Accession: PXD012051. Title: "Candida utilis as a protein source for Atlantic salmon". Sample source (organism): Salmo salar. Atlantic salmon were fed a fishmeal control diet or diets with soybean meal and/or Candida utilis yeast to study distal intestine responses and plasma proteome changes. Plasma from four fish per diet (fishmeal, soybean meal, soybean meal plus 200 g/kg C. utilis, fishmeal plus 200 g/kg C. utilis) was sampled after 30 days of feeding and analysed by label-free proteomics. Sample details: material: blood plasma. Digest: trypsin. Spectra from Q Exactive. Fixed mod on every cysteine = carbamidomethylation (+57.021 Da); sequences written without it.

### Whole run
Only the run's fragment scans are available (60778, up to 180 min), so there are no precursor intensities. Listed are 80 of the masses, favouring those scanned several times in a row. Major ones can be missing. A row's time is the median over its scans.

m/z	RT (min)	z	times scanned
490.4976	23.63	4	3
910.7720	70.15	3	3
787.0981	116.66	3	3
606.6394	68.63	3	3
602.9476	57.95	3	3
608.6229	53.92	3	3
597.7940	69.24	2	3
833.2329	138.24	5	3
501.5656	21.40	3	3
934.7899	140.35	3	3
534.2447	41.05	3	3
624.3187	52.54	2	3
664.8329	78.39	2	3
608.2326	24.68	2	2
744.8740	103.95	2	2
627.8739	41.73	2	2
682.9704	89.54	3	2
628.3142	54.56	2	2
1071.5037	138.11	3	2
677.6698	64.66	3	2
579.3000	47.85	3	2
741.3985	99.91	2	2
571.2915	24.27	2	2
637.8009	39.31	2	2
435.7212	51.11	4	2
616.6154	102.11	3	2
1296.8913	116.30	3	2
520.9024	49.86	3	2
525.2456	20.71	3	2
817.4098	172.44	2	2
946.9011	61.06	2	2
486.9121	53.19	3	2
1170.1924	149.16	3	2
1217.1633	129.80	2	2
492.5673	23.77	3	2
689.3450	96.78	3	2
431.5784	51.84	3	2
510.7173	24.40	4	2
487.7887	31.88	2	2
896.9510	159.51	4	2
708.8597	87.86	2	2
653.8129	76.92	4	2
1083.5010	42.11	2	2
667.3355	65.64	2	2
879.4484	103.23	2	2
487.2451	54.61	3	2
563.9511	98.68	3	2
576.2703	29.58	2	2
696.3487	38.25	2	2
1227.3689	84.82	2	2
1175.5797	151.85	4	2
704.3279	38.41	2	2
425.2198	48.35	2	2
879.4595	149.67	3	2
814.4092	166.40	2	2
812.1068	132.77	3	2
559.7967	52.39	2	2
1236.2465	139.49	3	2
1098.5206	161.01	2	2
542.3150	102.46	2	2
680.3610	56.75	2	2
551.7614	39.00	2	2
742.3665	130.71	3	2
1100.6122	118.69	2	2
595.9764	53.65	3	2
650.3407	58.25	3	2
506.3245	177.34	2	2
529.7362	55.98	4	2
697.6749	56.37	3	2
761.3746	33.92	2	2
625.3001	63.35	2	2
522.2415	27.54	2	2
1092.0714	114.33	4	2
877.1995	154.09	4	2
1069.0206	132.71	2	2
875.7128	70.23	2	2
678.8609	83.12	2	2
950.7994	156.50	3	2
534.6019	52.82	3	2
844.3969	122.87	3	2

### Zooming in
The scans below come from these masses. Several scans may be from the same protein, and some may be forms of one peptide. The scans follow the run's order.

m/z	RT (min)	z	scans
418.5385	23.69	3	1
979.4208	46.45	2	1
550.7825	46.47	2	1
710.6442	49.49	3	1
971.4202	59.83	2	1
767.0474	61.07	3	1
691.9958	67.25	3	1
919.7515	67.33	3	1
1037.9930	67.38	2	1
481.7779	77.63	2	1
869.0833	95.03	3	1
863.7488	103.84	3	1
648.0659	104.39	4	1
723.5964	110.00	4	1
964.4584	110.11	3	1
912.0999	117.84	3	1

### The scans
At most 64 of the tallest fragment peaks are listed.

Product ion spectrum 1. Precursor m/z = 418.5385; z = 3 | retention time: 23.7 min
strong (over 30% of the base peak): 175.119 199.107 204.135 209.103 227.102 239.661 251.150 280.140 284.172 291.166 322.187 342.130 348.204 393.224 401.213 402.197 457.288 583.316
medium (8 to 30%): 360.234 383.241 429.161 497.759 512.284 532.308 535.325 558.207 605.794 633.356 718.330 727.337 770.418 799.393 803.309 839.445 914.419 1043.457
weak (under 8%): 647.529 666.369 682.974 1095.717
Match: LPEDSEAEVHK
Assignment confidence: fairly confident, 90%
Alternative assignments: none
Source protein: Cystein proteinase inhibitor protein salarin (salarin, Q70SU8)
Labelled peaks: y2 at 284.17, y3 at 383.24, y4 at 512.28, y5 at 583.32, y7 at 799.39, y8 at 914.42, y9 at 1043.46

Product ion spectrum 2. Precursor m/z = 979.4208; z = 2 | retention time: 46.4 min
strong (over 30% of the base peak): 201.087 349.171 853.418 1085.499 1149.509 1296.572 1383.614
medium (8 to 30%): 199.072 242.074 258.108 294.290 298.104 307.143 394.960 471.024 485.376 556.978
Match: AETGSESFTMGM(+15.99)NHLSDK
Assignment confidence: tentative, 50%
Alternative assignments: AETGSESFTM(+15.99)GMNHLSDK, tentative, 40%
Source protein: Cystein proteinase inhibitor protein salarin (salarin, Q70SU8)
Labelled peaks, taking the likeliest candidate: b2 at 201.09, y3 at 349.17, y8-CH4SO at 853.42, y10-CH4SO at 1085.50, y10 at 1149.51, y11 at 1296.57, y12 at 1383.61

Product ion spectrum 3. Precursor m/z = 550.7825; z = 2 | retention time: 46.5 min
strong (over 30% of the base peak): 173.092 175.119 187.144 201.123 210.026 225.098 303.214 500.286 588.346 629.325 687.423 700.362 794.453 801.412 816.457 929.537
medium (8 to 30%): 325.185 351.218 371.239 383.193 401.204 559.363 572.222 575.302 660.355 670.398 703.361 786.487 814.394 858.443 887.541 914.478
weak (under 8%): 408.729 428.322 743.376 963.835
Match: ADLTAEEVPR
Assignment confidence: confident, 99%
Alternative assignments: none
Source protein: Cystein proteinase inhibitor protein salarin (salarin, Q70SU8)
Labelled peaks: y1 at 175.12, y3 at 371.24, b4-H2O at 383.19, b4 at 401.20, y4 at 500.29, y5 at 629.33, y6 at 700.36, y7 at 801.41

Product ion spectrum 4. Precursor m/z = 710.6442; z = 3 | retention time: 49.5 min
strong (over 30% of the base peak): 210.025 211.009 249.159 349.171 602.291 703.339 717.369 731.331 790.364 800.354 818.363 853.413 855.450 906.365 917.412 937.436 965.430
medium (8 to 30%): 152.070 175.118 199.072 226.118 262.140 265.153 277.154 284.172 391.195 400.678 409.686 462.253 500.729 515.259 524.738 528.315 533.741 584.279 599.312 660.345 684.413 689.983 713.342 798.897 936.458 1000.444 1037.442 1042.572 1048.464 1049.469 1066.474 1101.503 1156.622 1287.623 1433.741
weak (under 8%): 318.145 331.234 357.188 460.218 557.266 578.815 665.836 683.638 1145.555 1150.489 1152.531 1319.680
Match: RAETGSESFTM(+15.99)GM(+15.99)NHLSDK
Assignment confidence: confident, 99%
Alternative assignments: none
Source protein: Cystein proteinase inhibitor protein salarin (salarin, Q70SU8)
Labelled peaks: y2 at 262.14, y3 at 349.17, b3 at 357.19, b8-H2O^2 at 400.68, b8^2 at 409.69, y4 at 462.25, b5 at 515.26, b10-H2O^2 at 524.74, b10^2 at 533.74, b6-H2O at 584.28, y5 at 599.31, b6 at 602.29, a7 at 703.34, b7 at 731.33, a8 at 790.36, b8-H2O at 800.35, b8 at 818.36, y8-CH4SO at 853.41, y8 at 917.41, a9 at 937.44, b9 at 965.43, y9-CH4SO at 1000.44, b10-H2O at 1048.46, b10-NH3 at 1049.47, b10 at 1066.47, y10-CH4SO at 1101.50

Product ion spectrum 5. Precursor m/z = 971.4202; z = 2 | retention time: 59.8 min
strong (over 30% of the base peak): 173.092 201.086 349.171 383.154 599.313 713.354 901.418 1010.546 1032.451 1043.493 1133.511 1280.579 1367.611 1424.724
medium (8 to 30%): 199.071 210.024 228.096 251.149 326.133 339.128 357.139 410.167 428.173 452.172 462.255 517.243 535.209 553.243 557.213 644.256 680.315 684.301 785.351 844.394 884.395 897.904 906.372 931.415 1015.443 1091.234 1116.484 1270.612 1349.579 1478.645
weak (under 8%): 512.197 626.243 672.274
Against scan 4, the neutral mass is about 188.08 Da lighter. Shared peaks include scan 4's y3, y4 and y5.
Match: AETGSESFTMGMNHLSDK
Assignment confidence: confident, 99%
Alternative assignments: none
Source protein: Cystein proteinase inhibitor protein salarin (salarin, Q70SU8)
Labelled peaks: a2 at 173.09, b2 at 201.09, int. HL at 251.15, y3 at 349.17, b5-H2O at 428.17, y4 at 462.26, b6-H2O at 557.21, y5 at 599.31, b7-H2O at 644.26, y12^2 at 684.30, y6 at 713.35, y7 at 844.39, y8-NH3 at 884.40, y8 at 901.42, y9-NH3 at 1015.44, y9 at 1032.45, y10-NH3 at 1116.48, y10 at 1133.51, y11 at 1280.58, y12-H2O at 1349.58, y12 at 1367.61, y13-H2O at 1478.65

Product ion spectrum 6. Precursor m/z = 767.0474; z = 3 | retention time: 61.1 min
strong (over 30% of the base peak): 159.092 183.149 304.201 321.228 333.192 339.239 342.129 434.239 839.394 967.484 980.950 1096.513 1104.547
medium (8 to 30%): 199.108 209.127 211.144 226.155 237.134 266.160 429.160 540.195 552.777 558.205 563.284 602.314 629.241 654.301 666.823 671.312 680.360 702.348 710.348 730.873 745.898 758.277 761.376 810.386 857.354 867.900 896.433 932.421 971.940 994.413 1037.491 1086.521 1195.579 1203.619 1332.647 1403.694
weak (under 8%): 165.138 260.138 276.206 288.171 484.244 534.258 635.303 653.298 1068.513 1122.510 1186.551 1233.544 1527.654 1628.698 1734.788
Match: KPLPEDSEAEVHKEFETWK
Assignment confidence: confident, 99%
Alternative assignments: none
Source protein: Cystein proteinase inhibitor protein salarin (salarin, Q70SU8)
Labelled peaks: imm. W at 159.09, int. PL-CO at 183.15, b2-NH3 at 209.13, int. PL at 211.14, b2 at 226.16, int. VH at 237.13, int. HK at 266.16, b3-H2O at 321.23, y2 at 333.19, b3 at 339.24, int. PED at 342.13, int. PEDS at 429.16, y3 at 434.24, b9^2 at 484.24, int. KEFE at 534.26, y8^2 at 552.78, int. PEDSE at 558.21, y4 at 563.28, y9^2 at 602.31, int. PEDSEA at 629.24, y16^3 at 654.30, b12^2 at 666.82, b6 at 680.36, y11^2 at 702.35, y5 at 710.35, b13^2 at 730.87, precursor-NH3^3 at 761.38, y13^2 at 810.39, y6 at 839.39, y14^2 at 867.90, b8 at 896.43, y15^2 at 932.42, y16-H2O^2 at 971.94, y16^2 at 980.95, y17^2 at 1037.49, a10 at 1068.51, b10 at 1096.51, y8 at 1104.55, b11 at 1195.58, y9 at 1203.62, b12 at 1332.65, y11 at 1403.69, y14 at 1734.79

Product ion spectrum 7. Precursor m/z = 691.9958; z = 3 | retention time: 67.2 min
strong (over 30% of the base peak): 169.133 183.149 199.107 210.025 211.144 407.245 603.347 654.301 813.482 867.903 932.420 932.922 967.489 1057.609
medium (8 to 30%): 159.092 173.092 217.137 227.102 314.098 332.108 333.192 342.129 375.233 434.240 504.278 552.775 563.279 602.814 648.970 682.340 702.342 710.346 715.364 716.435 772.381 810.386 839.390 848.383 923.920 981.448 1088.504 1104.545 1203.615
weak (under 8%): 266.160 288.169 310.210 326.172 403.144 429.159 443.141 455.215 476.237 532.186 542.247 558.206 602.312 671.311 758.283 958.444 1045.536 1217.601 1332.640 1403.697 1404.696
Against scan 6, the neutral mass is about 225.15 Da lighter. Shared peaks include that scan's y9, y9^2, y11, y11^2, y13^2, y14^2, y15^2 and y16^3. Moved by the same mass: scan 6's b6 to 455.22 (b4 here).
Match: LPEDSEAEVHKEFETWK
Assignment confidence: confident, 99%
Alternative assignments: none
Source protein: Cystein proteinase inhibitor protein salarin (salarin, Q70SU8)
Labelled peaks: imm. W at 159.09, a2 at 183.15, b2 at 211.14, int. EDS-H2O at 314.10, int. EDS at 332.11, y2 at 333.19, int. PED at 342.13, int. DSEA at 403.14, int. PEDS at 429.16, y3 at 434.24, b4 at 455.22, b5 at 542.25, y8^2 at 552.78, int. PEDSE at 558.21, y4 at 563.28, y9^2 at 602.31, y9^2 iso1 at 602.81, y16^3 at 654.30, y11^2 at 702.34, y5 at 710.35, y13^2 at 810.39, y6 at 839.39, y14^2 at 867.90, y15-NH3^2 at 923.92, y15^2 at 932.42, y15^2 iso1 at 932.92, y7 at 967.49, y8 at 1104.55, y9 at 1203.62, y10 at 1332.64, y11 at 1403.70, y11 iso1 at 1404.70

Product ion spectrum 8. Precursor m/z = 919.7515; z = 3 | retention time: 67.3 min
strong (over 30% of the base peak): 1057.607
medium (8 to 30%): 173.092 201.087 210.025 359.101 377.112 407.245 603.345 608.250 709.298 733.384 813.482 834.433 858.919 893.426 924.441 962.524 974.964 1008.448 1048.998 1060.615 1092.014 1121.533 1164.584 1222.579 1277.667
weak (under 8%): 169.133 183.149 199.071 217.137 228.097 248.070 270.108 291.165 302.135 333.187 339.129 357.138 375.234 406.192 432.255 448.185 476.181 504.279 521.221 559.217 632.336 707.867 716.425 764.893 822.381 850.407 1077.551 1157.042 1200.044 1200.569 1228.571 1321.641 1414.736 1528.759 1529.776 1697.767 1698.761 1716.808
Against scan 5, this peptide measures about 815.41 Da heavier. Recurring here: that scan's b2. Shifted by that mass, divided by the ion's charge: that scan's y3 to 1164.58 (y11 here), y4 to 1277.67 (y12 here), y5 to 1414.74 (y13 here), y6 to 1528.76 (y14 here), y12^2 to 1092.01 (y20^2 here).
Match: AETGSESFTMGMNHLSDKTTAEVTGR
Assignment confidence: confident, 99%
Alternative assignments: none
Source protein: Cystein proteinase inhibitor protein salarin (salarin, Q70SU8)
Labelled peaks: a2 at 173.09, b2 at 201.09, b3 at 302.14, y3 at 333.19, y4 at 432.26, y6 at 632.34, y13^2 at 707.87, y7 at 733.38, y14^2 at 764.89, y8 at 834.43, y16-NH3^2 at 850.41, y16^2 at 858.92, y17^2 at 924.44, y9 at 962.52, y18^2 at 974.96, y10 at 1077.55, y20^2 at 1092.01, y11 at 1164.58, y22^2 at 1200.04, y23^2 at 1228.57, y12 at 1277.67, y13 at 1414.74, y14 at 1528.76

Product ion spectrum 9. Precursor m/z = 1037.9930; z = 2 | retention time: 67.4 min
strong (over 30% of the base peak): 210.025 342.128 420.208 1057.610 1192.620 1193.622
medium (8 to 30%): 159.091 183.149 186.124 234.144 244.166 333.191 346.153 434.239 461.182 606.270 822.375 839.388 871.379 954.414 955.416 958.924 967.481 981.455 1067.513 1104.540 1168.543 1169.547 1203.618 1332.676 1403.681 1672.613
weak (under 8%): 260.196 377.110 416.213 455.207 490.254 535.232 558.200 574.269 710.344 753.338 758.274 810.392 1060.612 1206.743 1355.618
Match: LQDGEEAEVHKEFETWK
Assignment confidence: confident, 99%
Alternative assignments: none
Source protein: Cystein proteinase inhibitor protein salarin (salarin, Q70SU8)
Labelled peaks: imm. W at 159.09, y2 at 333.19, y3 at 434.24, y5 at 710.34, y6-NH3 at 822.38, y6 at 839.39, b9-NH3 at 954.41, b9-NH3 iso1 at 955.42, y7 at 967.48, y16^2 at 981.46, y8 at 1104.54, y9 at 1203.62, y10 at 1332.68, y11 at 1403.68

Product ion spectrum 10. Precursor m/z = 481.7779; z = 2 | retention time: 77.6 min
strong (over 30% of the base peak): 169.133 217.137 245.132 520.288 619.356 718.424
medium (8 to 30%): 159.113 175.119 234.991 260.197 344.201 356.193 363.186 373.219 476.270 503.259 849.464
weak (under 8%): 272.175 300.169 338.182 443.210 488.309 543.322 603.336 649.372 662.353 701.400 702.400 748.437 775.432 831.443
Match: LMVVFPTR
Assignment confidence: confident, 99%
Alternative assignments: none
Source protein: Cystein proteinase inhibitor protein salarin (salarin, Q70SU8)
Labelled peaks: y1 at 175.12, a2 at 217.14, b2 at 245.13, b3 at 344.20, y3-NH3 at 356.19, y3 at 373.22, y4-NH3 at 503.26, y4 at 520.29, y5 at 619.36, y6-NH3 at 701.40, y6 at 718.42, y7 at 849.46

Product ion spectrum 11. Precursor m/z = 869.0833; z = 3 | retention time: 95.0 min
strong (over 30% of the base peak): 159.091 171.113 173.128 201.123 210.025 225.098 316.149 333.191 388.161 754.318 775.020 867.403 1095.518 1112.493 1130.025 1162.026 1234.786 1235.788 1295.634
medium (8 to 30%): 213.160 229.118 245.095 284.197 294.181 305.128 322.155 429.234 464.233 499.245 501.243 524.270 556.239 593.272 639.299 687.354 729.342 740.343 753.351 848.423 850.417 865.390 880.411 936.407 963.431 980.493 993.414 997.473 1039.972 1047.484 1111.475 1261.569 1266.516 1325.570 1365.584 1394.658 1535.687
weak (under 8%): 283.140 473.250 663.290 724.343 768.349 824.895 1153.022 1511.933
Match: GLLPM(+15.99)PRPEEEEVDKEFEMWK
Assignment confidence: fairly confident, 90%
Alternative assignments: none
Source protein: Cystein proteinase inhibitor protein salarin (salarin, Q70SU8)
Labelled peaks: imm. W at 159.09, b2 at 171.11, b3 at 284.20, y2 at 333.19, y3 at 464.23, y7^2 at 499.25, y4 at 593.27, y5 at 740.34, y7 at 997.47, y8 at 1112.49, y18-NH3^2 at 1153.02, b12 at 1394.66

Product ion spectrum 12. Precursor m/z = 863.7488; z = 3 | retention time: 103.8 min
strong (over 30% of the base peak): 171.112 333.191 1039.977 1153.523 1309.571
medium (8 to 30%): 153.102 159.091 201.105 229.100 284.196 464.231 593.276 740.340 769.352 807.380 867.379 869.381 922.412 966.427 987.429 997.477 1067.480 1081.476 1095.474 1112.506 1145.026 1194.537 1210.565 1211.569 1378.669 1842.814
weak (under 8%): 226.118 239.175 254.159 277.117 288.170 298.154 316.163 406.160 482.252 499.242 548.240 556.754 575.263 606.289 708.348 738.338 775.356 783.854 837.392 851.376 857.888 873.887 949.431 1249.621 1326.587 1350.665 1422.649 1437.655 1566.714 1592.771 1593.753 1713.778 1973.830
Relative to scan 11, the neutral mass is about 16.00 Da lighter. Recurring here: that scan's b3, y2, y3, y4, y5, y7, y7^2 and y8. Moved by the same mass: that scan's b12 to 1378.67.
Match: GLLPMPRPEEEEVDKEFEMWK
Assignment confidence: confident, 99%
Alternative assignments: none
Source protein: Cystein proteinase inhibitor protein salarin (salarin, Q70SU8)
Labelled peaks: b2-H2O at 153.10, imm. W at 159.09, b2 at 171.11, int. PM-CO at 201.11, int. PM at 229.10, int. PR at 254.16, int. EF at 277.12, b3 at 284.20, y2-NH3 at 316.16, y2 at 333.19, int. EFE at 406.16, y3 at 464.23, int. PMPR at 482.25, y7^2 at 499.24, y8-NH3^2 at 548.24, y8^2 at 556.75, y4-H2O at 575.26, y4 at 593.28, y9^2 at 606.29, int. PMPRPE at 708.35, int. PRPEEE at 738.34, y5 at 740.34, y18^3 at 769.35, y6-H2O at 851.38, y6 at 869.38, y7 at 997.48, y8-NH3 at 1095.47, y8 at 1112.51, y18^2 at 1153.52, y9-NH3 at 1194.54, y9 at 1211.57, b11 at 1249.62, a12 at 1350.67, b12 at 1378.67

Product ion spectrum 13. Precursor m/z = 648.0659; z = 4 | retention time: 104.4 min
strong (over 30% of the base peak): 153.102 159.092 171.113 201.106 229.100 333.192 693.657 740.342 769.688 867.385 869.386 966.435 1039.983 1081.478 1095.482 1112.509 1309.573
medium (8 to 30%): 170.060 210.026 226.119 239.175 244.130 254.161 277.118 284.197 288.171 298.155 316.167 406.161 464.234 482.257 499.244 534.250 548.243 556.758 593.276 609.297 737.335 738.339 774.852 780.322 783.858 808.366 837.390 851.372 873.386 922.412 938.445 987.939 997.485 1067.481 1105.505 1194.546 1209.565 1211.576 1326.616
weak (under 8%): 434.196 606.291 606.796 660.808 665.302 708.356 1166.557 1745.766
Same neutral mass as scan 12, in a different charge state. Shared peaks include that scan's y5, y6, y7, y7^2, y8, y8^2, y9 and y9^2.
Match: GLLPMPRPEEEEVDKEFEMWK
Assignment confidence: confident, 99%
Alternative assignments: none
Source protein: Cystein proteinase inhibitor protein salarin (salarin, Q70SU8)
Labelled peaks: b2-H2O at 153.10, imm. W at 159.09, b2 at 171.11, int. PM-CO at 201.11, int. PM at 229.10, int. DK at 244.13, int. PR at 254.16, int. EF at 277.12, b3 at 284.20, y2-NH3 at 316.17, y2 at 333.19, int. EFE at 406.16, y3 at 464.23, int. PMPR at 482.26, y7^2 at 499.24, y8-NH3^2 at 548.24, y8^2 at 556.76, y4 at 593.28, y9^2 at 606.29, y9^2 iso1 at 606.80, int. PRPEE at 609.30, int. PRPEEE at 738.34, y5 at 740.34, y6-H2O at 851.37, y6 at 869.39, y7 at 997.49, y8-NH3 at 1095.48, y8 at 1112.51, y9-NH3 at 1194.55, y9 at 1211.58

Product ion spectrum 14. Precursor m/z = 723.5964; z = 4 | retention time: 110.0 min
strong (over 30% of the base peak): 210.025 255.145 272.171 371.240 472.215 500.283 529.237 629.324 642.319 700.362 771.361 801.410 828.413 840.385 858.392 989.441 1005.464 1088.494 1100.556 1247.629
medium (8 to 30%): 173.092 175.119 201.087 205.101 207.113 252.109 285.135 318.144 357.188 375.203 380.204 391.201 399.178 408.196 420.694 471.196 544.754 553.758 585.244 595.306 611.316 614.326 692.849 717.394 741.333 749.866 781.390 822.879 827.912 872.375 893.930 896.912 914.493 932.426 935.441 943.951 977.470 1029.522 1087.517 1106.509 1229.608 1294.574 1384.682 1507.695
Relative to scan 3, the neutral mass is about 1790.81 Da heavier. Recurring here: scan 3's y1, y3, y4, y5, y6 and y7.
Match: RAEN(+0.98)GLESFTMGVNHFADLTAEEVPR
Assignment confidence: confident, 99%
Alternative assignments: none
Source protein: Cystein proteinase inhibitor protein salarin (salarin, Q70SU8)
Labelled peaks: int. TA at 173.09, y1 at 175.12, int. AE at 201.09, int. NH at 252.11, y2-NH3 at 255.15, y2 at 272.17, int. HF at 285.14, b3 at 357.19, y3 at 371.24, int. NHF at 399.18, int. GVNH at 408.20, b8-H2O^2 at 420.69, int. HFAD at 471.20, b4 at 472.22, y4 at 500.28, b5 at 529.24, b10-H2O^2 at 544.75, b10^2 at 553.76, y5-H2O at 611.32, a6 at 614.33, y5 at 629.32, b6 at 642.32, y12^2 at 692.85, y6 at 700.36, y13^2 at 749.87, b7 at 771.36, y7 at 801.41, b15^2 at 822.88, y15^2 at 827.91, b8-H2O at 840.39, b8 at 858.39, y8 at 914.49, y17-NH3^2 at 935.44, y17^2 at 943.95, a9 at 977.47, b18^2 at 989.44, b9 at 1005.46, y9 at 1029.52, b10-H2O at 1088.49, y10 at 1100.56, b10 at 1106.51, y11-H2O at 1229.61, y11 at 1247.63, b12 at 1294.57, y12 at 1384.68, b14 at 1507.70

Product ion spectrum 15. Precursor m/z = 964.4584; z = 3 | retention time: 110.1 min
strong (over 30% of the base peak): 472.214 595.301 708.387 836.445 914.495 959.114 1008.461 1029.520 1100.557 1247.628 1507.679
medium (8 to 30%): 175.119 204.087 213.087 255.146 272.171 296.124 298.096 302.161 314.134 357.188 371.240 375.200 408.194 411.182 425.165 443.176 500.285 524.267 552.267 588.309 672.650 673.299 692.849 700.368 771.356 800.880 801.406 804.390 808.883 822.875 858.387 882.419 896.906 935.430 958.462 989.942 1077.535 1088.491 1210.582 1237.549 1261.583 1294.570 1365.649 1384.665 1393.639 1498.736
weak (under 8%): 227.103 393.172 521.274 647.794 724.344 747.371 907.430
Same neutral mass as scan 14, at another charge and at about the same time. The peaks in common include that scan's y4, y6, y7, y8, y9, y10, y11 and y12^2.
Match: RAEN(+0.98)GLESFTMGVNHFADLTAEEVPR
Assignment confidence: confident, 99%
Alternative assignments: none
Source protein: Cystein proteinase inhibitor protein salarin (salarin, Q70SU8)
Labelled peaks: y1 at 175.12, y2-NH3 at 255.15, y2 at 272.17, b3 at 357.19, y3 at 371.24, b4 at 472.21, y4 at 500.29, b12^2 at 647.79, y12^2 at 692.85, y6 at 700.37, b7 at 771.36, y7 at 801.41, b15^2 at 822.88, b8 at 858.39, y8 at 914.50, precursor-H2O^3 at 958.46, y9 at 1029.52, b10-H2O at 1088.49, y10 at 1100.56, y22^2 at 1210.58, b11 at 1237.55, y11 at 1247.63, b12 at 1294.57, a13 at 1365.65, b13 at 1393.64, y13 at 1498.74, b14 at 1507.68

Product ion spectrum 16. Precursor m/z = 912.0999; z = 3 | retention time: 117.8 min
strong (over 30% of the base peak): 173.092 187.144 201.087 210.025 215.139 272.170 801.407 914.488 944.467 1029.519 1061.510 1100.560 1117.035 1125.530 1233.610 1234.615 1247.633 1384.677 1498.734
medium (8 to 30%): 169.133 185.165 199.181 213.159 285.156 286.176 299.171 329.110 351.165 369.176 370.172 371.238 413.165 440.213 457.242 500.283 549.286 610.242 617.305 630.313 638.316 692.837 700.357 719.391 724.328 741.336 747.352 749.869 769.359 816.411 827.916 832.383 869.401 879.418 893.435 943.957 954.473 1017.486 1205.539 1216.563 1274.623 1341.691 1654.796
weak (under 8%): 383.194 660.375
Against scan 3, this peptide measures about 1633.73 Da heavier. Shared peaks include that scan's y3, y4, y6 and y7.
Match: AENGLESFTMGVNHFADLTAEEVPR
Assignment confidence: confident, 99%
Alternative assignments: none
Source protein: Cystein proteinase inhibitor protein salarin (salarin, Q70SU8)
Labelled peaks: a2 at 173.09, int. LT-CO at 187.14, b2 at 201.09, int. LT at 215.14, y2 at 272.17, int. NGL at 285.16, int. LTA at 286.18, y3 at 371.24, y4 at 500.28, y12^2 at 692.84, y6 at 700.36, y13^2 at 749.87, y7 at 801.41, y15^2 at 827.92, y16^2 at 893.44, y8 at 914.49, y17^2 at 943.96, y17^2 iso1 at 944.47, y18^2 at 1017.49, y9 at 1029.52, y10 at 1100.56, y20-NH3^2 at 1117.04, y20^2 at 1125.53, y11 at 1247.63, y12 at 1384.68, y13 at 1498.73, y15 at 1654.80

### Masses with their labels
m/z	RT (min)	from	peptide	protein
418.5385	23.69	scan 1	LPEDSEAEVHK	salarin
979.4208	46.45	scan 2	AETGSESFTMGM(+15.99)NHLSDK (site uncertain)	salarin
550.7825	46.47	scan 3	ADLTAEEVPR	salarin
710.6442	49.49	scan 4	RAETGSESFTM(+15.99)GM(+15.99)NHLSDK	salarin
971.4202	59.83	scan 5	AETGSESFTMGMNHLSDK	salarin
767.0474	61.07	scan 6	KPLPEDSEAEVHKEFETWK	salarin
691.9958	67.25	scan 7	LPEDSEAEVHKEFETWK	salarin
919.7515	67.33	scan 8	AETGSESFTMGMNHLSDKTTAEVTGR	salarin
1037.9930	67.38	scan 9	LQDGEEAEVHKEFETWK	salarin
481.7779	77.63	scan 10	LMVVFPTR	salarin
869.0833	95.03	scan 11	GLLPM(+15.99)PRPEEEEVDKEFEMWK	salarin
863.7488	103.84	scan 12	GLLPMPRPEEEEVDKEFEMWK	salarin
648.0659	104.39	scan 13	GLLPMPRPEEEEVDKEFEMWK	salarin
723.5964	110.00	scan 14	RAEN(+0.98)GLESFTMGVNHFADLTAEEVPR	salarin
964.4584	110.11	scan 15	RAEN(+0.98)GLESFTMGVNHFADLTAEEVPR	salarin
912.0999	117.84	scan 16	AENGLESFTMGVNHFADLTAEEVPR	salarin

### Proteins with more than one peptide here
- Scans 1, 2, 3, 4, 5, 6, 7, 8, 9, 10, 11, 12, 13, 14, 15 and 16: 12 peptides of Cystein proteinase inhibitor protein salarin (salarin, Q70SU8). These scans cover residues 20-38, 97-117, 178-185, 234-260, 262-278 and 311-336 of its 342 residues.